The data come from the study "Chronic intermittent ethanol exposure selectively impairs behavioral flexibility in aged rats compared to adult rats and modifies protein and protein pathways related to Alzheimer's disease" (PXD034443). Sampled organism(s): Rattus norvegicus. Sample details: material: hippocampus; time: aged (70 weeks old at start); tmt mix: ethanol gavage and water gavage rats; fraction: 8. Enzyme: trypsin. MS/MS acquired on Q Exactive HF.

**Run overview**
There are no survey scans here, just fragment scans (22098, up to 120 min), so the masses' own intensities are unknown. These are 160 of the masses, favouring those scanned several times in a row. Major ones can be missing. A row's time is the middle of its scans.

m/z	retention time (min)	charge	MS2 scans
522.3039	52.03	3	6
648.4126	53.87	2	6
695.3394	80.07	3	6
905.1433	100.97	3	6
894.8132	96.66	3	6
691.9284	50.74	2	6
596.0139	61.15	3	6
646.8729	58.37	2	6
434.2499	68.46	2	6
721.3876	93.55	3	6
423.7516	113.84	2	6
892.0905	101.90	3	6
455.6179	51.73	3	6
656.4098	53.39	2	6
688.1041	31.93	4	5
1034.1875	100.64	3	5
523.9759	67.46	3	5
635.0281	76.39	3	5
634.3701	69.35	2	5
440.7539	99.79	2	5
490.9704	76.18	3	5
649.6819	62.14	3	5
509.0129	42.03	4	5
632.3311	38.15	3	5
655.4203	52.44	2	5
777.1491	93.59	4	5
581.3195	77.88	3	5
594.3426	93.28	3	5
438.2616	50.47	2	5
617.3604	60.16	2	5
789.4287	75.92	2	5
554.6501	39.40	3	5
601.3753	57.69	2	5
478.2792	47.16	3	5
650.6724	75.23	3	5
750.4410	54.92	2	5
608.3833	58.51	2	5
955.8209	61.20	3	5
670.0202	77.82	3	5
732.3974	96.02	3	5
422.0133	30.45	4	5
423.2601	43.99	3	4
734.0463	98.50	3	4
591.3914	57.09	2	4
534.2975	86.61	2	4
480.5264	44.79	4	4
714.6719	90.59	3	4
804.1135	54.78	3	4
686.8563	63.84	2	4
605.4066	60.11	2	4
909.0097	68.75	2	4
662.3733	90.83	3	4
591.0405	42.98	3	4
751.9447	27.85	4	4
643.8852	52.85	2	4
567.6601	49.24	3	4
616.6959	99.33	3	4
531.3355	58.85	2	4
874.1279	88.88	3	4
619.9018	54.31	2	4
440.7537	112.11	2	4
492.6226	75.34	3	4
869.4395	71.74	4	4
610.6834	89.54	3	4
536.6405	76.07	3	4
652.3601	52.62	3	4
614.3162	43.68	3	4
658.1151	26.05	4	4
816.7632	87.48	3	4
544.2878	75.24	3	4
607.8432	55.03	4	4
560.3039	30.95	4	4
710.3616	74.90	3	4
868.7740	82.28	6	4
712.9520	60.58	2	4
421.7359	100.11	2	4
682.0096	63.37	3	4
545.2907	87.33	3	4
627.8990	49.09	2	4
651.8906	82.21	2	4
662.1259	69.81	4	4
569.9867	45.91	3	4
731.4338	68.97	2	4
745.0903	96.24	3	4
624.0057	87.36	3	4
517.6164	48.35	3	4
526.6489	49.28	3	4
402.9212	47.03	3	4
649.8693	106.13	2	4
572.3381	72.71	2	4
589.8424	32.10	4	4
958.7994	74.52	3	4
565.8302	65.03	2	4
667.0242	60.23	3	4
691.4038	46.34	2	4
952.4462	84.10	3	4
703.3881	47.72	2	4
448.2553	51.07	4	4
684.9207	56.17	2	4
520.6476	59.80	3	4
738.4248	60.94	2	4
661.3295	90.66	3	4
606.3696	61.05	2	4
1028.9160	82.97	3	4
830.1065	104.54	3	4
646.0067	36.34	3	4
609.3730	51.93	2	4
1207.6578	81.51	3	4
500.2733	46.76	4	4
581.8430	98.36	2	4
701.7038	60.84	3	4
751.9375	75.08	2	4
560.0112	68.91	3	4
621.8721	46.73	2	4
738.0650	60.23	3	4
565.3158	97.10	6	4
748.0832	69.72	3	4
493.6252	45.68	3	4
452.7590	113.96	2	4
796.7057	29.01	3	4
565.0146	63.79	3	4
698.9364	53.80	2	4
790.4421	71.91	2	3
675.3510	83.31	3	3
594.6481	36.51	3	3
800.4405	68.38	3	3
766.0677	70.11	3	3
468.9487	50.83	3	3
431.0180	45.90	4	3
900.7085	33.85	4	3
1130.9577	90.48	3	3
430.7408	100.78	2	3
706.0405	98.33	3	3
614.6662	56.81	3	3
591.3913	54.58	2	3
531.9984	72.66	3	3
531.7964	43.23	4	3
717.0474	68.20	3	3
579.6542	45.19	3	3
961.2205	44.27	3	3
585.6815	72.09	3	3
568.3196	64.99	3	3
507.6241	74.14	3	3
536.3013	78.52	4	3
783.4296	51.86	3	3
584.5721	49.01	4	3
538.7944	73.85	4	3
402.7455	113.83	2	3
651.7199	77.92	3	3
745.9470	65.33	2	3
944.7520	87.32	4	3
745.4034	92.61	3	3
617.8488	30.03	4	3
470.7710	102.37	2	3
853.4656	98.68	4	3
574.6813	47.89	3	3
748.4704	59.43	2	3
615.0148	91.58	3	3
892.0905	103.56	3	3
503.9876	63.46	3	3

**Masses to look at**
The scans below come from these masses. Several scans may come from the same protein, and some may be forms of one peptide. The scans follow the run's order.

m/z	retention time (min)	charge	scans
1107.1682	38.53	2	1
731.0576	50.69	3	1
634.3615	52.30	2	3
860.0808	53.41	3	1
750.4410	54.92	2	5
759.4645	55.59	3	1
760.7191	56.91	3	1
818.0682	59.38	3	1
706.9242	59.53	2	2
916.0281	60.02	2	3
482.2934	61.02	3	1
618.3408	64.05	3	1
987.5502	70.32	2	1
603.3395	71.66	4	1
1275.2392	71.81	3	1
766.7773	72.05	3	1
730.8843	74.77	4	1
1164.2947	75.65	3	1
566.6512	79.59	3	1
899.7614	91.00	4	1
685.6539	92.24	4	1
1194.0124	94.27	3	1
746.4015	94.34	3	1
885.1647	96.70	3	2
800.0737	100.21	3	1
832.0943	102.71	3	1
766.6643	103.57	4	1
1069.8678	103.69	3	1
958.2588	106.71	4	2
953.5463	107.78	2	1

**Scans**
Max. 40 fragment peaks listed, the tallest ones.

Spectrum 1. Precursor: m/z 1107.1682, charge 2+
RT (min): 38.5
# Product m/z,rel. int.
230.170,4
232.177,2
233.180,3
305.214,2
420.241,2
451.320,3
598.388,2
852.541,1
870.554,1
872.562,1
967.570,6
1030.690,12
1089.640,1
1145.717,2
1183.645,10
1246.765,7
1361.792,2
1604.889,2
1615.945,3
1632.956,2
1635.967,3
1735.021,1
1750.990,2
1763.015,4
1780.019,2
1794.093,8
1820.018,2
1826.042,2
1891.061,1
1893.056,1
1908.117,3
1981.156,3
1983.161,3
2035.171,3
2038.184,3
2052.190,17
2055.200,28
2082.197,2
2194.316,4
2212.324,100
Best hit: [TMTpro]-DK[TMTpro]DTDK[TMTpro]FK[TMTpro]
Match confidence: confident, 99%
From: Eukaryotic translation initiation factor 4H (Eif4h, Q5XI72)
Annotated peaks: 305.21 = whole tag | 420.24 = b1 | 451.32 = y1 | 598.39 = y2 | 852.54 = b2 | 967.57 = b3 | 1030.69 = y3 | 1145.72 = y4 | 1183.65 = b5 | 1246.77 = y5 | 1361.79 = y6 | 1615.95 = b6 | 1735.02 = a7 | 1763.02 = b7 | 1794.09 = y7

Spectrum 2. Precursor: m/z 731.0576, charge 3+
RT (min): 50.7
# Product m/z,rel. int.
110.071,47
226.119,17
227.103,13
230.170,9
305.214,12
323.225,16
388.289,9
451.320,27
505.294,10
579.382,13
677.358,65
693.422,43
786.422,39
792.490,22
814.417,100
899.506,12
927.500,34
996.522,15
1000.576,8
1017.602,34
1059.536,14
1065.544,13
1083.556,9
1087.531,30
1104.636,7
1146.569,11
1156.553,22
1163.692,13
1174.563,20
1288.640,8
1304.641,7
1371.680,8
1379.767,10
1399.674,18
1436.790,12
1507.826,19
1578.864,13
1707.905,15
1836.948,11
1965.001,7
Best hit: [TMTpro]-WADHLC[Carbamidomethyl]SPQVNQK[TMTpro]
Match confidence: confident, 99%
From: WD repeat domain 11 (Wdr11, A0A8I6ACB1)
Annotated peaks: 110.07 = immonium H | 226.12 = internal PQ | 305.21 = whole tag | 451.32 = y1 | 579.38 = y2 | 677.36 = b3 | 693.42 = y3 | 786.42 = a4 | 792.49 = y4 | 814.42 = b4 | 899.51 = a5 | 927.50 = b5 | 1000.58 = y6-NH3 | 1017.60 = y6 | 1059.54 = a6 | 1087.53 = b6 | 1104.64 = y7 | 1146.57 = a7 | 1156.55 = b7-H2O | 1174.56 = b7 | 1371.68 = a9 | 1399.67 = b9

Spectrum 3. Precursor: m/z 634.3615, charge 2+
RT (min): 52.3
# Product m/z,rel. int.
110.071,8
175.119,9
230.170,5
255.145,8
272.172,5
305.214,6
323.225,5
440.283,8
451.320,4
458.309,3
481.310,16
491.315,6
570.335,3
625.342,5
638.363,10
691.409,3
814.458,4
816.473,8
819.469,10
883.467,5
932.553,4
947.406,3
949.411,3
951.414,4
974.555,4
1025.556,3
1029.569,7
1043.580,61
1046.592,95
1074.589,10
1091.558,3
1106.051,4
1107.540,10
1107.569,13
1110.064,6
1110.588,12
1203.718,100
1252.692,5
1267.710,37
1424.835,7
Best hit: [TMTpro]-M[Oxidation]FVGQIPR
Match confidence: probable, 90%
From: CUGBP Elav-like family member 2 (Celf2, Q792H5)
Annotated peaks: 175.12 = y1 | 255.15 = y2-NH3 | 272.17 = y2 | 305.21 = whole tag | 570.34 = y5 | 691.41 = b4-CH4SO | 816.47 = y7 | 819.47 = b5-CH4SO | 883.47 = b5 | 932.55 = b6-CH4SO | 1267.71 = precursor

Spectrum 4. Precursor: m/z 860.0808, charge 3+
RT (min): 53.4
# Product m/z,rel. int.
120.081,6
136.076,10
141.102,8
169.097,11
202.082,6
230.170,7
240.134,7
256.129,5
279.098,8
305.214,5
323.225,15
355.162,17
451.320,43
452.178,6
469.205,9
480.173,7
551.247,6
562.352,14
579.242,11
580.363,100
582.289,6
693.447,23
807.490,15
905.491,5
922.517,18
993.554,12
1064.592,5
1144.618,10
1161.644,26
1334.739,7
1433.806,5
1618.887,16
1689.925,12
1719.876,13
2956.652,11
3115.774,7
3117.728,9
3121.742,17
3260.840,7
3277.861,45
Best hit: YDSNVSGQSSFGTSPAADNIEK[TMTpro]
Match confidence: confident, 99%
From: OCIA domain-containing protein 1 (Ociad1, Q5XIG4)
Annotated peaks: 120.08 = immonium F | 136.08 = immonium Y | 141.10 = internal PA-CO | 169.10 = internal PA | 202.08 = internal SN | 240.13 = internal PAA | 256.13 = internal SPA | 279.10 = b2 | 305.21 = whole tag | 355.16 = internal PAAD | 451.32 = y1 | 452.18 = a4 | 469.21 = internal PAADN | 480.17 = b4 | 551.25 = a5 | 562.35 = y2-H2O | 579.24 = b5 | 580.36 = y2 | 582.29 = internal PAADNI | 693.45 = y3 | 807.49 = y4 | 905.49 = y5-NH3 | 922.52 = y5 | 993.55 = y6 | 1064.59 = y7 | 1144.62 = y8-NH3 | 1161.64 = y8

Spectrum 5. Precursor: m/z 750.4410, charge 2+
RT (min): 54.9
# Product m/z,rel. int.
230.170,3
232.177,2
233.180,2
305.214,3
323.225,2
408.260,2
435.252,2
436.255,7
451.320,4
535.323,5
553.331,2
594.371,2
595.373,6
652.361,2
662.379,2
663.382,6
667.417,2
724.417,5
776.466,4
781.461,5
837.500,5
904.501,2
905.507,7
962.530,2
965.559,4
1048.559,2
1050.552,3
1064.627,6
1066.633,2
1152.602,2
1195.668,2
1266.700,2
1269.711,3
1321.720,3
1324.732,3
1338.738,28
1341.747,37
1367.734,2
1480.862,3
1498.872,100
Best hit: [TMTpro]-MVQLEGSK[TMTpro]
Match confidence: confident, 99%
From: 6-phosphogluconate dehydrogenase, decarboxylating (Pgd, P85968)
Annotated peaks: 305.21 = whole tag | 408.26 = a1 | 436.26 = b1 | 451.32 = y1 | 535.32 = b2 | 595.37 = y3 | 663.38 = b3 | 724.42 = y4 | 776.47 = b4 | 837.50 = y5 | 905.51 = b5 | 962.53 = b6 | 965.56 = y6 | 1064.63 = y7

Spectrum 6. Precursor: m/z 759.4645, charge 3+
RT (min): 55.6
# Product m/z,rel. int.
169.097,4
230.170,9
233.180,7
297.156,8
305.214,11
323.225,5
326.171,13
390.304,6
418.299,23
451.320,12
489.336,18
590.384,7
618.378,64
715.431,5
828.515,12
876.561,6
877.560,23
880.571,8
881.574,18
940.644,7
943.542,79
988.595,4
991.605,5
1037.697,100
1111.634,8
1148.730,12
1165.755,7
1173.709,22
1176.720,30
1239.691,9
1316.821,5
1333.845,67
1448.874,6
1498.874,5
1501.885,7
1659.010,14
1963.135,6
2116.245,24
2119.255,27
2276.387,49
Best hit: [TMTpro]-LAEPLDPAQPGK[TMTpro]K[TMTpro]
Match confidence: confident, 99%
From: Cytoplasmic aconitate hydratase (Aco1, Q63270)
Annotated peaks: 169.10 = internal PA | 297.16 = internal PAQ | 305.21 = whole tag | 326.17 = internal PLD | 390.30 = a1 | 418.30 = b1 | 451.32 = y1 | 489.34 = b2 | 590.38 = a3 | 618.38 = b3 | 715.43 = b4 | 828.52 = b5 | 940.64 = y3 | 943.54 = b6 | 1037.70 = y4 | 1111.63 = b8 | 1148.73 = y5-NH3 | 1165.76 = y5 | 1239.69 = b9 | 1316.82 = y7-NH3 | 1333.85 = y7 | 1448.87 = y8 | 1659.01 = y10 | 2276.39 = precursor

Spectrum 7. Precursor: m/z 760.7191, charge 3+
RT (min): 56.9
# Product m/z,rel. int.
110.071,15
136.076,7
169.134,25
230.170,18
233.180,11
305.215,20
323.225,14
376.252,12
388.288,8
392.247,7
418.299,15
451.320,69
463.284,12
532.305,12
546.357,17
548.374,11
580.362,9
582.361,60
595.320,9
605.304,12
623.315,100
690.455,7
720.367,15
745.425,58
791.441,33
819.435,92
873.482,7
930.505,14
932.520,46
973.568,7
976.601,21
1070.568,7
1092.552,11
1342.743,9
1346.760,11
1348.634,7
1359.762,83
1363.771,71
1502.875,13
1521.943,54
Best hit: [TMTpro]-ASC[Carbamidomethyl]PVLC[Carbamidomethyl]SGNGQYMK[TMTpro]
Match confidence: confident, 99%
From: Teneurin transmembrane protein 4 (Tenm4, A0ABK0LJN5)
Annotated peaks: 136.08 = immonium Y | 305.22 = whole tag | 376.25 = b1 | 451.32 = y1 | 463.28 = b2 | 582.36 = y2 | 595.32 = a3 | 605.30 = b3-H2O | 623.32 = b3 | 720.37 = b4 | 745.43 = y3 | 791.44 = a5 | 819.44 = b5 | 873.48 = y4 | 930.51 = y5 | 932.52 = b6 | 1092.55 = b7 | 1348.63 = y9

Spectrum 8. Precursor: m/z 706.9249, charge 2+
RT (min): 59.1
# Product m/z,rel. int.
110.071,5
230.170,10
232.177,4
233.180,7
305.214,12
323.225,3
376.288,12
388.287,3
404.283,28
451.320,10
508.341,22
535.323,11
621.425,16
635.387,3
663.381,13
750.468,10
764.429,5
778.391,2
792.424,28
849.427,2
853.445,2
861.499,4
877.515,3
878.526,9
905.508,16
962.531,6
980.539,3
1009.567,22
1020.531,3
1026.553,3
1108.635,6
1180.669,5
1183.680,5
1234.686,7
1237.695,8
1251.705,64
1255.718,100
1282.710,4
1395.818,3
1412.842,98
Best hit: [TMTpro]-VMQELGK[TMTpro]
Match confidence: confident, 99%
From: FERRY endosomal RAB5 effector complex subunit 3 (Ferry3, D4A770)
Annotated peaks: 305.21 = whole tag | 376.29 = a1 | 404.28 = b1 | 451.32 = y1 | 508.34 = y2 | 535.32 = b2 | 621.43 = y3 | 635.39 = a3 | 663.38 = b3 | 750.47 = y4 | 764.43 = a4 | 792.42 = b4 | 861.50 = y5-NH3 | 877.52 = a5 | 878.53 = y5 | 905.51 = b5 | 962.53 = b6 | 1009.57 = y6 | 1412.84 = precursor

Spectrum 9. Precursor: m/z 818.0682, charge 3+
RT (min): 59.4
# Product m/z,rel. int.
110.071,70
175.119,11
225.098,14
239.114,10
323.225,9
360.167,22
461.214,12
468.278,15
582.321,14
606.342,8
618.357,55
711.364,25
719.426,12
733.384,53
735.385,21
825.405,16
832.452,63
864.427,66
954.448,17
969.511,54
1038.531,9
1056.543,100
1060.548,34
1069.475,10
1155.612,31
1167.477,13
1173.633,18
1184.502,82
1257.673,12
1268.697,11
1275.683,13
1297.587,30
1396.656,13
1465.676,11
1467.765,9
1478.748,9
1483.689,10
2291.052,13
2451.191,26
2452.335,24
Best hit: [TMTpro]-YNENEDDLVSHVDGSVISR
Match confidence: confident, 99%
From: Nectin-3 (Nectin3, A6IQW8)
Annotated peaks: 110.07 = immonium H | 175.12 = y1 | 225.10 = internal SH | 468.28 = b1 | 582.32 = b2 | 618.36 = y6 | 711.36 = b3 | 733.38 = y7 | 825.41 = b4 | 832.45 = y8 | 954.45 = b5 | 969.51 = y9 | 1038.53 = y10-H2O | 1056.54 = y10 | 1069.48 = b6 | 1155.61 = y11 | 1167.48 = b7-NH3 | 1184.50 = b7 | 1268.70 = y12 | 1297.59 = b8 | 1396.66 = b9 | 1465.68 = b10-H2O | 1483.69 = b10

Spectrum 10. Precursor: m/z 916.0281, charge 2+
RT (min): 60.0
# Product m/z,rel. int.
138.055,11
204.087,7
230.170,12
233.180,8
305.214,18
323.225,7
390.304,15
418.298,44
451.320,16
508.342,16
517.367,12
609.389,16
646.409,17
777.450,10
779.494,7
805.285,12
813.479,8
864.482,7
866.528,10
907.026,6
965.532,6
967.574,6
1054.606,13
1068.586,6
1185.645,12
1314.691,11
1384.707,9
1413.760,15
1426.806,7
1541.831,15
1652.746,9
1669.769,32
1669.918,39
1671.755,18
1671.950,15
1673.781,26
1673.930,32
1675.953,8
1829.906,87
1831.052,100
Best hit: [TMTpro]-IVEMSTSK[Acetyl]TGK[TMTpro]
Match confidence: probable, 90%
From: Eukaryotic translation initiation factor 5A-1 (Eif5a, Q3T1J1)
Annotated peaks: 305.21 = whole tag | 390.30 = a1 | 418.30 = b1 | 451.32 = y1 | 508.34 = y2 | 517.37 = b2 | 609.39 = y3 | 646.41 = b3 | 777.45 = b4 | 779.49 = y4 | 864.48 = b5 | 866.53 = y5 | 907.03 = precursor-H2O++ | 965.53 = b6 | 967.57 = y6 | 1054.61 = y7 | 1185.65 = y8 | 1314.69 = y9 | 1413.76 = y10 | 1831.05 = precursor

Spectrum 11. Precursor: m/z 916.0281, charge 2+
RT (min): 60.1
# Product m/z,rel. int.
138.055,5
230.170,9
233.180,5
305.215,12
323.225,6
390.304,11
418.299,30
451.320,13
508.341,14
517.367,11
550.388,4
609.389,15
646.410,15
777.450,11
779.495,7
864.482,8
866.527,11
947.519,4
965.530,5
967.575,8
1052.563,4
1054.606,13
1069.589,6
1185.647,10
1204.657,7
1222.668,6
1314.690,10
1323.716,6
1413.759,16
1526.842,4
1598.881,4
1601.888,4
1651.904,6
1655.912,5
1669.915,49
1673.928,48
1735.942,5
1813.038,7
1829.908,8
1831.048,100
Same precursor as scan 10 and at about the same time. The peaks in common include that scan's y3, y4, y5, y6, y7, y8, y9 and y10.
Best hit: [TMTpro]-IVEMSTSK[Acetyl]TGK[TMTpro]
Match confidence: probable, 90%
From: Eukaryotic translation initiation factor 5A-1 (Eif5a, Q3T1J1)
Annotated peaks: 305.22 = whole tag | 390.30 = a1 | 418.30 = b1 | 451.32 = y1 | 508.34 = y2 | 517.37 = b2 | 609.39 = y3 | 646.41 = b3 | 777.45 = b4 | 779.50 = y4 | 864.48 = b5 | 866.53 = y5 | 947.52 = b6-H2O | 965.53 = b6 | 967.58 = y6 | 1052.56 = b7 | 1054.61 = y7 | 1185.65 = y8 | 1204.66 = b8-H2O | 1222.67 = b8 | 1314.69 = y9 | 1323.72 = b9 | 1413.76 = y10 | 1831.05 = precursor

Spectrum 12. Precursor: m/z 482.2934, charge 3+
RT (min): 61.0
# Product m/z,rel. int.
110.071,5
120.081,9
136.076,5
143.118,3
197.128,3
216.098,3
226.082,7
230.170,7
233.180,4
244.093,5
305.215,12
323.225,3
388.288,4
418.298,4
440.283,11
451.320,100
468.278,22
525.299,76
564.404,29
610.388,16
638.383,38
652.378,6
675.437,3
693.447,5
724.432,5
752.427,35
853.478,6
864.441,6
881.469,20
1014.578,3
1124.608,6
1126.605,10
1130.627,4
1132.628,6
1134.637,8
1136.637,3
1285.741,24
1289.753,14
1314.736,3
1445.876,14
Best hit: [TMTpro]-YGLNELK[TMTpro]
Match confidence: confident, 99%
From: ATP-binding cassette sub-family D member 3 (Abcd3, P16970)
Annotated peaks: 136.08 = immonium Y | 216.10 = internal NE-CO | 226.08 = internal NE-H2O | 244.09 = internal NE | 305.22 = whole tag | 440.28 = a1 | 451.32 = y1 | 468.28 = b1 | 525.30 = b2 | 564.40 = y2 | 610.39 = a3 | 638.38 = b3 | 675.44 = y3-H2O | 693.45 = y3 | 724.43 = a4 | 752.43 = b4 | 853.48 = a5 | 864.44 = b5-NH3 | 881.47 = b5

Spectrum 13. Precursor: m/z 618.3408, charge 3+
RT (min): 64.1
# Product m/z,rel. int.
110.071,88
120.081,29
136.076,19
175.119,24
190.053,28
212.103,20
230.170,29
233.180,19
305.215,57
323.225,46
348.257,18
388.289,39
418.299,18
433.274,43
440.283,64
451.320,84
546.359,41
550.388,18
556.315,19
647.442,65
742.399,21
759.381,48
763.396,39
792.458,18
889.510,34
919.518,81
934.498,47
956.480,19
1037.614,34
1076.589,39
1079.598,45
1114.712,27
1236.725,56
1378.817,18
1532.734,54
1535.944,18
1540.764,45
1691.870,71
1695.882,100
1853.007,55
Best hit: [TMTpro]-EGPPLGGAQSM[Oxidation]GK[TMTpro]
Match confidence: possible, 55%
Alternative assignments: [TMTpro]-GALGSRC[Carbamidomethyl]VQAFRAR [unlikely, 5%]; something unlisted [possible, 40%]
Different peptides fit this precursor.
From: Fli-1 proto-oncogene, ETS transcription factor (Fli1, A0A8I6A3J9), if the peptide is right
Annotated peaks (best match): 305.22 = whole tag | 451.32 = y1 | 742.40 = y4 | 1853.01 = precursor

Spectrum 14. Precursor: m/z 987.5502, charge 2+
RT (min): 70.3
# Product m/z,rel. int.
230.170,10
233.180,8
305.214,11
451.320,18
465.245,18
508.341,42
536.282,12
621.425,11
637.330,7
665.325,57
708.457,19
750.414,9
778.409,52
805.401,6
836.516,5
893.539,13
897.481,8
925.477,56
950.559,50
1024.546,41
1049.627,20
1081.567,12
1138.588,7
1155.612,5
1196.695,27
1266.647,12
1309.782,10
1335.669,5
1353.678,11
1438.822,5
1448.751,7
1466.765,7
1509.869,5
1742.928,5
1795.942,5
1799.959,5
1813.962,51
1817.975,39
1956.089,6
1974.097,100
Best hit: [TMTpro]-C[Carbamidomethyl]AEIFVGGQSIGK[TMTpro]
Match confidence: confident, 99%
From: Phenylalanine--tRNA ligase beta subunit (Farsb, Q68FT7)
Annotated peaks: 305.21 = whole tag | 451.32 = y1 | 465.25 = b1 | 508.34 = y2 | 536.28 = b2 | 621.43 = y3 | 637.33 = a3 | 665.33 = b3 | 708.46 = y4 | 750.41 = a4 | 778.41 = b4 | 836.52 = y5 | 893.54 = y6 | 897.48 = a5 | 925.48 = b5 | 950.56 = y7 | 1024.55 = b6 | 1049.63 = y8 | 1081.57 = b7 | 1138.59 = b8 | 1196.70 = y9 | 1266.65 = b9 | 1309.78 = y10 | 1335.67 = b10-H2O | 1353.68 = b10 | 1438.82 = y11 | 1448.75 = b11-H2O | 1466.77 = b11 | 1509.87 = y12 | 1974.10 = precursor

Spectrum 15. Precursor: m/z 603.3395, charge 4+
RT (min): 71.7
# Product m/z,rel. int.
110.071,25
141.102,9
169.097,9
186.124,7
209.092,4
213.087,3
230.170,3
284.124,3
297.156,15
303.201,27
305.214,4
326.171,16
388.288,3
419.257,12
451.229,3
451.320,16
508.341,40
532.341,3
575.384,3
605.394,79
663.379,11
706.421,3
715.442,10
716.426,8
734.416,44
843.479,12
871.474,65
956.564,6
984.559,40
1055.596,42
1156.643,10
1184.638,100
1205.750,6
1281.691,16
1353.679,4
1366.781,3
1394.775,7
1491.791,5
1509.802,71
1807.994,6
Best hit: [TMTpro]-NPFAHLAEPLDPAQPGK[TMTpro]
Match confidence: confident, 99%
From: Cytoplasmic aconitate hydratase (Aco1, Q63270)
Annotated peaks: 110.07 = immonium H | 141.10 = internal PA-CO | 169.10 = internal PA | 213.09 = internal DP | 284.12 = internal DPA | 297.16 = internal PAQ | 303.20 = y3++ | 305.21 = whole tag | 326.17 = internal PLD | 419.26 = b1 | 451.23 = internal HLAE | 451.32 = y1 | 508.34 = y2 | 605.39 = y3 | 663.38 = b3 | 706.42 = a4 | 715.44 = y4-H2O | 716.43 = y4-NH3 | 734.42 = b4 | 843.48 = a5 | 871.47 = b5 | 956.56 = a6 | 984.56 = b6 | 1055.60 = b7 | 1156.64 = a8 | 1184.64 = b8 | 1281.69 = b9 | 1366.78 = a10 | 1394.78 = b10 | 1491.79 = b11-H2O | 1509.80 = b11

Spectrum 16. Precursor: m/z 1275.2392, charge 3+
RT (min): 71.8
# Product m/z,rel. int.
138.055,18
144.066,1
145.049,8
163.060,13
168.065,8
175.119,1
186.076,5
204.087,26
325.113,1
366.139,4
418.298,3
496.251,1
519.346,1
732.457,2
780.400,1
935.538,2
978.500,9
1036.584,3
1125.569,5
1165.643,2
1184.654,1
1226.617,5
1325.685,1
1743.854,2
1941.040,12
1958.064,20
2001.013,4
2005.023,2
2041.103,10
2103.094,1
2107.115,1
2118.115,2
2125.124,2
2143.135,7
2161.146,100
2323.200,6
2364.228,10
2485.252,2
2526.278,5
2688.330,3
Best hit: [TMTpro]-LTN[Glycan:HexNAc2Hex9]VTFPTGQVSSFR isolated at M+1
Match confidence: probable, 90%
From: Teneurin transmembrane protein 4 (Tenm4, A0ABK0LJN5)
Annotated peaks: 138.06 = HexNAc fragment | 144.07 = HexNAc fragment | 168.07 = HexNAc-2H2O | 175.12 = y1 | 186.08 = HexNAc-H2O | 204.09 = HexNAc | 366.14 = HexHexNAc | 418.30 = b1 | 496.25 = y4 | 519.35 = b2 | 732.46 = b4 | 780.40 = y7 | 978.50 = y9 | 1125.57 = y10 | 1226.62 = y11 | 1325.69 = y12 | 1958.06 = Y0 | 2161.15 = Y1 | 2364.23 = Y2 | 2526.28 = Y3 | 2688.33 = Y4

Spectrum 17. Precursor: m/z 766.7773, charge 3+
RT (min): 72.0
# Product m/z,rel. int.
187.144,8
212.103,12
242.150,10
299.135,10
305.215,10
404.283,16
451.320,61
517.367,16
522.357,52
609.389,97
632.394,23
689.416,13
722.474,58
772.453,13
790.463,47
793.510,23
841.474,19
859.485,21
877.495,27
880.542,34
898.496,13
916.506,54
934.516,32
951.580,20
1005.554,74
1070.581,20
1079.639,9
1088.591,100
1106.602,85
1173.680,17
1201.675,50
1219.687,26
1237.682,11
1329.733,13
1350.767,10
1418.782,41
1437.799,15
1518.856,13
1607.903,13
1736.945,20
Best hit: [TMTpro]-VIDGTSGATLQASALSAK[TMTpro]
Match confidence: confident, 99%
From: Dual E2 ubiquitin-conjugating enzyme/E3 ubiquitin-protein ligase BIRC6 (Birc6, A0A0G2JZ53)
Annotated peaks: 242.15 = internal LQ | 305.22 = whole tag | 404.28 = b1 | 451.32 = y1 | 517.37 = b2 | 522.36 = y2 | 609.39 = y3 | 632.39 = b3 | 689.42 = b4 | 722.47 = y4 | 772.45 = b5-H2O | 790.46 = b5 | 793.51 = y5 | 859.49 = b6-H2O | 877.50 = b6 | 880.54 = y6 | 916.51 = b7-H2O | 934.52 = b7 | 951.58 = y7 | 1005.55 = b8 | 1079.64 = y8 | 1088.59 = b9-H2O | 1106.60 = b9 | 1201.68 = b10-H2O | 1219.69 = b10 | 1329.73 = b11-H2O | 1418.78 = b12

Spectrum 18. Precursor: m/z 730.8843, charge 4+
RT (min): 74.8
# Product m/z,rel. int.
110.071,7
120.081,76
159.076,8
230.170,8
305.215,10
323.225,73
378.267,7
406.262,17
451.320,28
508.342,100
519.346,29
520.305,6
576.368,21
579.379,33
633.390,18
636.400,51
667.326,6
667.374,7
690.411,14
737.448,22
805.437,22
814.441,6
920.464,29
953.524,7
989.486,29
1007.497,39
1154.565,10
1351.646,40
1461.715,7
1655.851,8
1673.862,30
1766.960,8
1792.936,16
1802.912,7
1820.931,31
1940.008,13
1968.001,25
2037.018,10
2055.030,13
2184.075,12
Best hit: no reliable match

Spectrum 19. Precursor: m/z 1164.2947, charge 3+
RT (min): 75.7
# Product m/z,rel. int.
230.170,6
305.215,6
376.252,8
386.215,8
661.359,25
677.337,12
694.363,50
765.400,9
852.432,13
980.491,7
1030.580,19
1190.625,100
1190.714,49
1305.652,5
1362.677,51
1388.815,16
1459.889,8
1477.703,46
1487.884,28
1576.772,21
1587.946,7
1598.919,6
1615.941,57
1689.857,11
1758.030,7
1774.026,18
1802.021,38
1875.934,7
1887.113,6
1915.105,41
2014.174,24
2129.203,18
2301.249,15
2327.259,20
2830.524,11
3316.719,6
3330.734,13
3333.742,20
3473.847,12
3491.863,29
Best hit: [TMTpro]-ANGNPK[TMTpro]PTVQWLVN[Deamidated]GDPLQSAPPNPNR
Match confidence: confident, 99%
From: Neurofascin (Nfasc, P97685)
Annotated peaks: 305.22 = whole tag | 376.25 = b1 | 386.22 = y3 | 661.36 = b4 | 677.34 = y6-NH3 | 694.36 = y6 | 765.40 = y7 | 852.43 = y8 | 980.49 = y9 | 1190.63 = y11 | 1190.71 = b6 | 1305.65 = y12 | 1362.68 = y13 | 1388.82 = b8 | 1459.89 = a9 | 1477.70 = y14 | 1487.88 = b9 | 1576.77 = y15 | 1587.95 = a10 | 1598.92 = b10-NH3 | 1615.94 = b10 | 1689.86 = y16 | 1774.03 = a11 | 1802.02 = b11 | 1875.93 = y17 | 1887.11 = a12 | 1915.11 = b12 | 2014.17 = b13 | 2129.20 = b14 | 2301.25 = b16 | 2830.52 = y23

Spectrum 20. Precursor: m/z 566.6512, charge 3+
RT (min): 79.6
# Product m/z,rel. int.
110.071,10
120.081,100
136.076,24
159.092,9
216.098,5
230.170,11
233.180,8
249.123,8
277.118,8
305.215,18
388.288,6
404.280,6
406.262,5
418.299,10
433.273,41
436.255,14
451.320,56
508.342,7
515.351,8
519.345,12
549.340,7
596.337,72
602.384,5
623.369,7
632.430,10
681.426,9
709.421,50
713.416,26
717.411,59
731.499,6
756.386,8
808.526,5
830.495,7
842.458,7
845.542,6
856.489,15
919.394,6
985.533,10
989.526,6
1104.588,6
Best hit: [TMTpro]-QYIFEFDK[TMTpro]
Match confidence: confident, 99%
From: Teneurin transmembrane protein 4 (Tenm4, A0ABK0LJN5)
Annotated peaks: 120.08 = immonium F | 136.08 = immonium Y | 249.12 = internal FE-CO | 277.12 = internal FE | 305.22 = whole tag | 433.27 = b1 | 451.32 = y1 | 596.34 = b2 | 681.43 = a3 | 709.42 = b3 | 713.42 = y3 | 842.46 = y4 | 856.49 = b4 | 985.53 = b5 | 989.53 = y5

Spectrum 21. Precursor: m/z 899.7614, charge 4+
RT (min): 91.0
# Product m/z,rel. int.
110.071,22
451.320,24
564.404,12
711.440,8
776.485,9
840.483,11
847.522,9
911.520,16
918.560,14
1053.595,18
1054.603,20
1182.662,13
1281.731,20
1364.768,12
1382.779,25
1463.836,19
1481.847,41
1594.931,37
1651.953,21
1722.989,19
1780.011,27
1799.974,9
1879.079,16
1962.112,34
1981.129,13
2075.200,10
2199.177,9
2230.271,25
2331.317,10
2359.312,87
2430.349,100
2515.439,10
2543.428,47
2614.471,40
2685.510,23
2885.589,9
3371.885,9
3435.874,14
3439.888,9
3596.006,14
Best hit: [TMTpro]-SK[TMTpro]DDQVTVIGAGVTLHEALAAAEM[Oxidation]LK[TMTpro]
Match confidence: confident, 99%
From: Transketolase (Tkt, P50137)
Annotated peaks: 110.07 = immonium H | 451.32 = y1 | 564.40 = y2 | 711.44 = y3 | 776.49 = y4-CH4SO | 840.48 = y4 | 847.52 = y5-CH4SO | 911.52 = y5 | 918.56 = y6-CH4SO | 1053.60 = y7 | 1054.60 = b4 | 1182.66 = b5 | 1281.73 = b6 | 1364.77 = b7-H2O | 1382.78 = b7 | 1463.84 = b8-H2O | 1481.85 = b8 | 1594.93 = b9 | 1651.95 = b10 | 1722.99 = b11 | 1780.01 = b12 | 1879.08 = b13 | 1962.11 = b14-H2O | 2075.20 = b15-H2O | 2230.27 = b16 | 2331.32 = a17 | 2359.31 = b17 | 2430.35 = b18 | 2515.44 = a19 | 2543.43 = b19 | 2614.47 = b20 | 2685.51 = b21 | 2885.59 = b23 | 3596.01 = precursor

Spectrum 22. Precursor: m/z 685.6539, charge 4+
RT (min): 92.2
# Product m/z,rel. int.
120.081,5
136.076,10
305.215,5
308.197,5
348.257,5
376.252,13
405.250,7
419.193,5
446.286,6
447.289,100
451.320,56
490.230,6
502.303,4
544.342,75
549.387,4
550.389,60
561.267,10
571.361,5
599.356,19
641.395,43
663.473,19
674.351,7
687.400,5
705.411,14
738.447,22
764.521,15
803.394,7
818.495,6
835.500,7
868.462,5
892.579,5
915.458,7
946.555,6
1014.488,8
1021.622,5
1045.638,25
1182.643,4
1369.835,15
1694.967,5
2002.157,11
Best hit: [TMTpro]-AAPPPPPIPTYGAALEQTLVK[TMTpro]
Match confidence: confident, 99%
From: RNA binding protein fox-1 homolog (Rbfox3, A6HL63)
Annotated peaks: 136.08 = immonium Y | 305.22 = whole tag | 308.20 = internal PPI | 348.26 = a1 | 376.25 = b1 | 405.25 = internal PPPI | 419.19 = internal PTYG | 447.29 = b2 | 451.32 = y1 | 490.23 = internal PTYGA | 502.30 = internal PPPPI | 544.34 = b3 | 550.39 = y2 | 561.27 = internal PTYGAA | 599.36 = internal PPPPPI | 641.40 = b4 | 663.47 = y3 | 738.45 = b5 | 764.52 = y4 | 835.50 = b6 | 892.58 = y5 | 1021.62 = y6 | 1045.64 = b8 | 1694.97 = y13 | 2002.16 = y16

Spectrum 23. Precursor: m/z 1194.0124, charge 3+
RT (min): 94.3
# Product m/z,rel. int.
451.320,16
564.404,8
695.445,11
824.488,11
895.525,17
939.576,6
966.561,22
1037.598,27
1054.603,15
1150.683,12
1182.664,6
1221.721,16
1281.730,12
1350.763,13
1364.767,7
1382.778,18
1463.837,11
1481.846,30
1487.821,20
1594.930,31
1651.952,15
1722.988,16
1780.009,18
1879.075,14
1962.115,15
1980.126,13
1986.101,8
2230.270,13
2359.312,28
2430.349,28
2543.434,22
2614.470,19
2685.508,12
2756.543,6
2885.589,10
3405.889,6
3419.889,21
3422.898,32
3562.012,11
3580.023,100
Compared with scan 21, this peptide measures about 16.00 Da lighter. Shared peaks include that scan's b17, b18, b19, b20, b21, b23, y1 and y2. Moved by the same mass: that scan's y3 to 695.45, y4 to 824.49, y5 to 895.53, y7 to 1037.60.
Best hit: [TMTpro]-SK[TMTpro]DDQVTVIGAGVTLHEALAAAEMLK[TMTpro]
Match confidence: confident, 99%
From: Transketolase (Tkt, P50137)
Annotated peaks: 451.32 = y1 | 564.40 = y2 | 695.45 = y3 | 824.49 = y4 | 895.53 = y5 | 939.58 = b3 | 966.56 = y6 | 1037.60 = y7 | 1054.60 = b4 | 1150.68 = y8 | 1182.66 = b5 | 1221.72 = y9 | 1281.73 = b6 | 1350.76 = y10 | 1364.77 = b7-H2O | 1382.78 = b7 | 1463.84 = b8-H2O | 1481.85 = b8 | 1487.82 = y11 | 1594.93 = b9 | 1651.95 = b10 | 1722.99 = b11 | 1780.01 = b12 | 1879.08 = b13 | 1962.12 = b14-H2O | 1980.13 = b14 | 1986.10 = y17 | 2230.27 = b16 | 2359.31 = b17 | 2430.35 = b18 | 2543.43 = b19 | 2614.47 = b20 | 2685.51 = b21 | 2756.54 = b22 | 2885.59 = b23 | 3580.02 = precursor

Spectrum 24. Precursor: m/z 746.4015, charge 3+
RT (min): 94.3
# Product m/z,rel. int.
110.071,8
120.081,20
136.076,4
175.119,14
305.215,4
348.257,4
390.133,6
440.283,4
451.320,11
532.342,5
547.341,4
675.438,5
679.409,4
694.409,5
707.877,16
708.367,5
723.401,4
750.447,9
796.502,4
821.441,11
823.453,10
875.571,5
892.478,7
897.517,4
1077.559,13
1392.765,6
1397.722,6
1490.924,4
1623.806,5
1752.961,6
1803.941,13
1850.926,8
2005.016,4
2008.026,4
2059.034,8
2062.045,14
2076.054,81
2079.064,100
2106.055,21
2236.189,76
Best hit: [TMTpro]-ELFEPYGAVYQINVLR and a sodium ion in place of a proton (+21.982 Da), position not fixed by the fragments
Match confidence: possible, 40%
Alternative assignments: [TMTpro]-NLFGSGYSK[TMTpro]SPDSNR [unlikely, 10%]; something unlisted [possible, 50%]
Different peptides fit this precursor.
From: CUGBP Elav-like family member 2 (Celf2, Q792H5), if the peptide is right
Annotated peaks (best match): 120.08 = immonium F | 136.08 = immonium Y | 175.12 = y1 | 305.22 = whole tag | 547.34 = b2 | 694.41 = b3 | 1392.77 = y12 | 1623.81 = b11 | 1803.94 = y15 | 1850.93 = b13

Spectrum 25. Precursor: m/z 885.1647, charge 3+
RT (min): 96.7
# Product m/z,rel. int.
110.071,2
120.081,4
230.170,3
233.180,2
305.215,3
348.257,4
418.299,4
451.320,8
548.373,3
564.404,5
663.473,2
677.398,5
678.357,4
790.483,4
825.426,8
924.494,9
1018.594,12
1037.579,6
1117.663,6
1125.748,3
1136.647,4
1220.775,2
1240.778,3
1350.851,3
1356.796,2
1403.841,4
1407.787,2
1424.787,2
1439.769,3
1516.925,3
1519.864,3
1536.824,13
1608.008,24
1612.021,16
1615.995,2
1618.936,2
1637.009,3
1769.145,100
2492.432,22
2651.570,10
Best hit: [TMTpro]-IMQLLDVPPGEESGGYVIK[TMTpro]
Match confidence: confident, 99%
From: Phenylalanine--tRNA ligase beta subunit (Farsb, Q68FT7)
Annotated peaks: 305.22 = whole tag | 418.30 = b1 | 451.32 = y1 | 564.40 = y2 | 663.47 = y3 | 677.40 = b3 | 790.48 = b4 | 1018.59 = b6 | 1117.66 = b7 | 1439.77 = y11 | 1536.82 = y12

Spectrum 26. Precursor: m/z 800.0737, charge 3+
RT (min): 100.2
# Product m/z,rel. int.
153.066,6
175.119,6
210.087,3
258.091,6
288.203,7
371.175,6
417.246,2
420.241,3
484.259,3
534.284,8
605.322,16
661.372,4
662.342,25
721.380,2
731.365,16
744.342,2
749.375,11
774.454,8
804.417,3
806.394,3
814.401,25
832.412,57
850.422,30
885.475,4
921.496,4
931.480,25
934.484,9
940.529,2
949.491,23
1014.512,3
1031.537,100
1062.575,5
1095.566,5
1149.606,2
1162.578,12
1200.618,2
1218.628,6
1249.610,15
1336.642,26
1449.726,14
Best hit: [TMTpro]-DGGAGSTVLSSMPC[Carbamidomethyl]LLMELR
Match confidence: confident, 99%
From: Uncharacterized protein RGD1308601_predicted (Ark2n, A6KMV4)
Annotated peaks: 175.12 = y1 | 258.09 = internal PC[Carbamidomethyl] | 288.20 = y2 | 371.18 = internal PC[Carbamidomethyl]L | 417.25 = y3 | 420.24 = b1 | 484.26 = internal PC[Carbamidomethyl]LL | 534.28 = b3 | 605.32 = b4 | 661.37 = y5 | 662.34 = b5 | 721.38 = a6 | 731.37 = b6-H2O | 744.34 = internal PC[Carbamidomethyl]LLME | 749.38 = b6 | 774.45 = y6 | 832.41 = b7-H2O | 850.42 = b7 | 921.50 = a8 | 931.48 = b8-H2O | 934.48 = y7 | 949.49 = b8 | 1014.51 = y8-NH3 | 1031.54 = y8 | 1062.58 = b9 | 1149.61 = b10 | 1162.58 = y9 | 1218.63 = b11-H2O | 1249.61 = y10 | 1336.64 = y11 | 1449.73 = y12

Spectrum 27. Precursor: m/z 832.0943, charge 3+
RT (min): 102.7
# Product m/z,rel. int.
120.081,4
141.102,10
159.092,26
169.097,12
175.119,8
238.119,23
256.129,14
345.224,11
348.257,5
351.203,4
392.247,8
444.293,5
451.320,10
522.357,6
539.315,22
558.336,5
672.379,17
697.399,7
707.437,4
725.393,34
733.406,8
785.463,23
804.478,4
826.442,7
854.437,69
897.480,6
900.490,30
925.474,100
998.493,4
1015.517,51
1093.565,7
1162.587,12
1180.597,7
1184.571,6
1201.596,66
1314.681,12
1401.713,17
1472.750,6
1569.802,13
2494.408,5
Best hit: [TMTpro]-SFWEAPASLWDDINNVGLR
Match confidence: confident, 99%
From: Dehydrogenase/reductase SDR family member 1 (Dhrs1, F7F1T8)
Annotated peaks: 120.08 = immonium F | 141.10 = internal AP-CO | 159.09 = immonium W | 169.10 = internal AP | 175.12 = y1 | 238.12 = internal PAS-H2O | 256.13 = internal PAS | 345.22 = y3 | 392.25 = b1 | 444.29 = y4 | 539.32 = b2 | 558.34 = y5 | 672.38 = y6 | 697.40 = a3 | 725.39 = b3 | 785.46 = y7 | 826.44 = a4 | 854.44 = b4 | 897.48 = a5 | 900.49 = y8 | 925.47 = b5 | 998.49 = y9-NH3 | 1015.52 = y9 | 1093.57 = b7 | 1162.59 = b8-H2O | 1180.60 = b8 | 1184.57 = y10-NH3 | 1201.60 = y10 | 1314.68 = y11 | 1401.71 = y12 | 1472.75 = y13 | 1569.80 = y14

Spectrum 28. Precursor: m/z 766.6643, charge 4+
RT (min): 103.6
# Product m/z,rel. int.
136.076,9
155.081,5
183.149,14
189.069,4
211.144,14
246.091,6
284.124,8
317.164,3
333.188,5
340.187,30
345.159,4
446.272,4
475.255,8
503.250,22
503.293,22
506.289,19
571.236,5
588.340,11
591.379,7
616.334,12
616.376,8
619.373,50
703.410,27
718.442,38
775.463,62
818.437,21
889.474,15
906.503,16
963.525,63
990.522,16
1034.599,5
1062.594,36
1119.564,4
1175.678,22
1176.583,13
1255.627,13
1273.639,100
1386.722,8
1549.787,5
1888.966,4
Best hit: [TMTpro]-SNLVGMGVIPLEYLPGETADSLGLTGR
Match confidence: confident, 99%
From: Cytoplasmic aconitate hydratase (Aco1, Q63270)
Annotated peaks: 136.08 = immonium Y | 155.08 = internal PG | 183.15 = internal IP-CO | 189.07 = internal GM | 211.14 = internal IP | 246.09 = internal GMG | 284.12 = internal PGE | 333.19 = y3 | 340.19 = internal PLE | 345.16 = internal VGMG | 446.27 = y4 | 503.25 = internal PLEY | 503.29 = y5 | 506.29 = b2 | 571.24 = internal PGETAD | 591.38 = a3 | 616.33 = internal PLEYL | 616.38 = y6 | 619.37 = b3 | 703.41 = y7 | 718.44 = b4 | 775.46 = b5 | 818.44 = y8 | 889.47 = y9 | 906.50 = b6 | 963.53 = b7 | 990.52 = y10 | 1034.60 = a8 | 1062.59 = b8 | 1119.56 = y11 | 1175.68 = b9 | 1176.58 = y12 | 1255.63 = y13-H2O | 1273.64 = y13 | 1386.72 = y14 | 1549.79 = y15 | 1888.97 = y18

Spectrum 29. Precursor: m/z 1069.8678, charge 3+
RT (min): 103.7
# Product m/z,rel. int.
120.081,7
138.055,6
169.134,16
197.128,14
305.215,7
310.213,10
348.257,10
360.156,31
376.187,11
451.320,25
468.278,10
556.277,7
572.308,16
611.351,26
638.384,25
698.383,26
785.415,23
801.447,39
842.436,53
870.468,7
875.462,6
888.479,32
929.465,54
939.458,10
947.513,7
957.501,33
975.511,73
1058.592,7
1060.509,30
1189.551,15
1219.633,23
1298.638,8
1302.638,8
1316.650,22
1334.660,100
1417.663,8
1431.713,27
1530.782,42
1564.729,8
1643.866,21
Best hit: [TMTpro]-YGLYSSPFDPVLFDLEMSGSSC[Carbamidomethyl]K[TMTpro]
Match confidence: confident, 99%
From: Dual E2 ubiquitin-conjugating enzyme/E3 ubiquitin-protein ligase BIRC6 (Birc6, A0A0G2JZ53)
Annotated peaks: 120.08 = immonium F | 169.13 = internal PV-CO | 197.13 = internal PV | 305.22 = whole tag | 310.21 = internal PVL | 360.16 = internal PFD | 376.19 = internal LFD | 451.32 = y1 | 468.28 = b1 | 556.28 = internal PFDPV | 572.31 = internal PVLFD | 611.35 = y2 | 638.38 = b3 | 698.38 = y3 | 785.42 = y4 | 801.45 = b4 | 842.44 = y5 | 870.47 = b5-H2O | 888.48 = b5 | 929.47 = y6 | 947.51 = a6 | 957.50 = b6-H2O | 975.51 = b6 | 1060.51 = y7 | 1189.55 = y8 | 1219.63 = b8 | 1302.64 = y9 | 1316.65 = b9-H2O | 1334.66 = b9 | 1417.66 = y10 | 1431.71 = b10 | 1530.78 = b11 | 1564.73 = y11 | 1643.87 = b12

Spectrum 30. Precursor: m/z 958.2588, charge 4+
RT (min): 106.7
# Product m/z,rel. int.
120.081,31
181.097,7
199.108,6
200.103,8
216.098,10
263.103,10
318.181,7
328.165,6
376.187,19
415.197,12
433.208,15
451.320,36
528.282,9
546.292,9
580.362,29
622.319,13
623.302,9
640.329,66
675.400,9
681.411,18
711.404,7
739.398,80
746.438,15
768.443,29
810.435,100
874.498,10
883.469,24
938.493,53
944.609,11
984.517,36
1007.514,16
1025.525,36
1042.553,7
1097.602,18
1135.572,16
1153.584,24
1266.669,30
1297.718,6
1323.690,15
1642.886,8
Best hit: [TMTpro]-STM[Oxidation]VAQSQIGFIDFIVEPTFSLLTDSTEK[TMTpro] isolated at M+1
Match confidence: confident, 99%
From: Phosphodiesterase (Pde1a, A0A8I5Y792)
Annotated peaks: 120.08 = immonium F | 181.10 = internal PT-H2O | 199.11 = internal PT | 200.10 = internal AQ | 216.10 = internal QS | 263.10 = internal DF | 318.18 = internal IGF | 376.19 = internal FID | 415.20 = internal AQSQ | 433.21 = internal GFID | 451.32 = y1 | 546.29 = internal PTFSL | 580.36 = y2 | 622.32 = b3-H2O | 640.33 = b3 | 675.40 = b4-CH4SO | 681.41 = y3 | 711.40 = a4 | 739.40 = b4 | 746.44 = b5-CH4SO | 768.44 = y4 | 810.44 = b5 | 874.50 = b6-CH4SO | 883.47 = y5 | 938.49 = b6 | 984.52 = y6 | 1007.51 = b7-H2O | 1025.53 = b7 | 1097.60 = y7 | 1135.57 = b8-H2O | 1153.58 = b8 | 1266.67 = b9 | 1297.72 = y9 | 1323.69 = b10 | 1642.89 = y12

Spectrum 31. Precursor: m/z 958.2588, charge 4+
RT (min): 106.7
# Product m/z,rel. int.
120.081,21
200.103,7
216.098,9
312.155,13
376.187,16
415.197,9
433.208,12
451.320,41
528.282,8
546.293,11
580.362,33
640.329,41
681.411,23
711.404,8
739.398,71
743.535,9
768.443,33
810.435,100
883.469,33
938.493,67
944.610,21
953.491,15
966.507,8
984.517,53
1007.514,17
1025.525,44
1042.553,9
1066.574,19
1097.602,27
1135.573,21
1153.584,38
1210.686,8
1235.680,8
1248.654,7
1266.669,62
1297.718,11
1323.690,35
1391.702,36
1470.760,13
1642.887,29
Best hit: [TMTpro]-STM[Oxidation]VAQSQIGFIDFIVEPTFSLLTDSTEK[TMTpro] isolated at M+1
Match confidence: confident, 99%
From: Phosphodiesterase (Pde1a, A0A8I5Y792)
Annotated peaks: 120.08 = immonium F | 200.10 = internal AQ | 216.10 = internal QS | 376.19 = internal FID | 415.20 = internal AQSQ | 433.21 = internal GFID | 451.32 = y1 | 546.29 = internal PTFSL | 580.36 = y2 | 640.33 = b3 | 681.41 = y3 | 711.40 = a4 | 739.40 = b4 | 768.44 = y4 | 810.44 = b5 | 883.47 = y5 | 938.49 = b6 | 966.51 = y6-H2O | 984.52 = y6 | 1007.51 = b7-H2O | 1025.53 = b7 | 1097.60 = y7 | 1135.57 = b8-H2O | 1153.58 = b8 | 1210.69 = y8 | 1248.65 = b9-H2O | 1266.67 = b9 | 1297.72 = y9 | 1323.69 = b10 | 1470.76 = b11 | 1642.89 = y12

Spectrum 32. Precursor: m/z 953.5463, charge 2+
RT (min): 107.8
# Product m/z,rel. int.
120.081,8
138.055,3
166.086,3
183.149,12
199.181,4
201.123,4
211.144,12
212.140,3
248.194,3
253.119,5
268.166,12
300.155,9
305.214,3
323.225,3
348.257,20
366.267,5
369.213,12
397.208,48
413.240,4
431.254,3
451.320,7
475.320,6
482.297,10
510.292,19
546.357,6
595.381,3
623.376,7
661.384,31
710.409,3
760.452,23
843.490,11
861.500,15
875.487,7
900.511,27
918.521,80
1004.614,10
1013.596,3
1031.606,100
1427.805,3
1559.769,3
Best hit: [TMTpro]-GIADVTGIPLGEIISF
Match confidence: confident, 99%
From: Acid ceramidase (Asah1, Q6P7S1)
Annotated peaks: 120.08 = immonium F | 166.09 = y1 | 183.15 = internal IP-CO | 201.12 = internal VT | 211.14 = internal IP | 253.12 = y2 | 268.17 = internal GIP | 300.16 = internal IAD | 305.21 = whole tag | 369.21 = internal TGIP | 397.21 = internal PLGE | 413.24 = internal LGEI | 475.32 = b2 | 510.29 = internal PLGEI | 546.36 = b3 | 623.38 = internal PLGEII | 661.38 = b4 | 760.45 = b5 | 843.49 = b6-H2O | 861.50 = b6 | 875.49 = y8 | 900.51 = b7-H2O | 918.52 = b7 | 1013.60 = b8-H2O | 1031.61 = b8 | 1427.81 = b12

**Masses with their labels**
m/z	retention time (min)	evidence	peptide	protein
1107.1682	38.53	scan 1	[TMTpro]-DK[TMTpro]DTDK[TMTpro]FK[TMTpro]	Eif4h
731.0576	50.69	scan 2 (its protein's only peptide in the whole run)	[TMTpro]-WADHLC[Carbamidomethyl]SPQVNQK[TMTpro]	Wdr11 (rests on one peptide)
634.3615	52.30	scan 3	[TMTpro]-M[Oxidation]FVGQIPR	Celf2
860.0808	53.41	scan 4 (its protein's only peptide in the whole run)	YDSNVSGQSSFGTSPAADNIEK[TMTpro]	Ociad1 (rests on one peptide)
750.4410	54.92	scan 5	[TMTpro]-MVQLEGSK[TMTpro]	Pgd
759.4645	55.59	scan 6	[TMTpro]-LAEPLDPAQPGK[TMTpro]K[TMTpro]	Aco1
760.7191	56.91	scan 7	[TMTpro]-ASC[Carbamidomethyl]PVLC[Carbamidomethyl]SGNGQYMK[TMTpro]	Tenm4
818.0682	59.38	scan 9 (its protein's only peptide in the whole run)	[TMTpro]-YNENEDDLVSHVDGSVISR	Nectin3 (rests on one peptide)
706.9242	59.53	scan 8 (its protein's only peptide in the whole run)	[TMTpro]-VMQELGK[TMTpro]	Ferry3 (rests on one peptide)
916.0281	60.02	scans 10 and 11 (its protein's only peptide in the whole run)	[TMTpro]-IVEMSTSK[Acetyl]TGK[TMTpro]	Eif5a (rests on one peptide)
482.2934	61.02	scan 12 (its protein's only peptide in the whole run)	[TMTpro]-YGLNELK[TMTpro]	Abcd3 (rests on one peptide)
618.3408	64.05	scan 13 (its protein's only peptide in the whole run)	[TMTpro]-EGPPLGGAQSM[Oxidation]GK[TMTpro] (uncertain)	Fli1, if the peptide is right (rests on one peptide)
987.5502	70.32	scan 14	[TMTpro]-C[Carbamidomethyl]AEIFVGGQSIGK[TMTpro]	Farsb
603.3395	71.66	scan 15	[TMTpro]-NPFAHLAEPLDPAQPGK[TMTpro]	Aco1
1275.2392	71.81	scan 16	[TMTpro]-LTN[Glycan:HexNAc2Hex9]VTFPTGQVSSFR isolated at M+1	Tenm4
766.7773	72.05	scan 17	[TMTpro]-VIDGTSGATLQASALSAK[TMTpro]	Birc6
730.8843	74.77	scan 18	unknown	-
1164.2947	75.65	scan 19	[TMTpro]-ANGNPK[TMTpro]PTVQWLVN[Deamidated]GDPLQSAPPNPNR	Nfasc
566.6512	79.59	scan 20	[TMTpro]-QYIFEFDK[TMTpro]	Tenm4
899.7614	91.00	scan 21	[TMTpro]-SK[TMTpro]DDQVTVIGAGVTLHEALAAAEM[Oxidation]LK[TMTpro]	Tkt
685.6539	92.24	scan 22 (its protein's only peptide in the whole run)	[TMTpro]-AAPPPPPIPTYGAALEQTLVK[TMTpro]	Rbfox3 (rests on one peptide)
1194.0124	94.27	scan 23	[TMTpro]-SK[TMTpro]DDQVTVIGAGVTLHEALAAAEMLK[TMTpro]	Tkt
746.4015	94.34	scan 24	[TMTpro]-ELFEPYGAVYQINVLR and a sodium ion in place of a proton (+21.982 Da), position not fixed by the fragments (only a guess)	Celf2, if the peptide is right
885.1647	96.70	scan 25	[TMTpro]-IMQLLDVPPGEESGGYVIK[TMTpro]	Farsb
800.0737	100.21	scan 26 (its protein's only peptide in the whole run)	[TMTpro]-DGGAGSTVLSSMPC[Carbamidomethyl]LLMELR	Ark2n (rests on one peptide)
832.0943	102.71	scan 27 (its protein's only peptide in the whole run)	[TMTpro]-SFWEAPASLWDDINNVGLR	Dhrs1 (rests on one peptide)
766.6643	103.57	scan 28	[TMTpro]-SNLVGMGVIPLEYLPGETADSLGLTGR	Aco1
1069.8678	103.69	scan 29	[TMTpro]-YGLYSSPFDPVLFDLEMSGSSC[Carbamidomethyl]K[TMTpro]	Birc6
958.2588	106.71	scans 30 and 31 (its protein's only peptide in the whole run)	[TMTpro]-STM[Oxidation]VAQSQIGFIDFIVEPTFSLLTDSTEK[TMTpro] isolated at M+1	Pde1a (rests on one peptide)
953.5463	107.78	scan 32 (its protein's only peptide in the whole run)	[TMTpro]-GIADVTGIPLGEIISF	Asah1 (rests on one peptide)

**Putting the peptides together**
- Scans 6, 15 and 28: 3 peptides of Cytoplasmic aconitate hydratase (Aco1, Q63270). These scans cover residues 3-20 and 806-832 of its 889 residues.
- Scans 7, 16 and 20: 3 peptides of Teneurin transmembrane protein 4 (Tenm4, A0ABK0LJN5). These scans cover residues 690-704, 1798-1812 and 2037-2044 of its 2864 residues.
- Scans 14 and 25: 2 peptides of Phenylalanine--tRNA ligase beta subunit (Farsb, Q68FT7). These scans cover residues 518-536 and 548-560 of its 589 residues.
- Scans 17 and 29: 2 peptides of Dual E2 ubiquitin-conjugating enzyme/E3 ubiquitin-protein ligase BIRC6 (Birc6, A0A0G2JZ53). These scans cover residues 153-170 and 1570-1592 of its 4949 residues.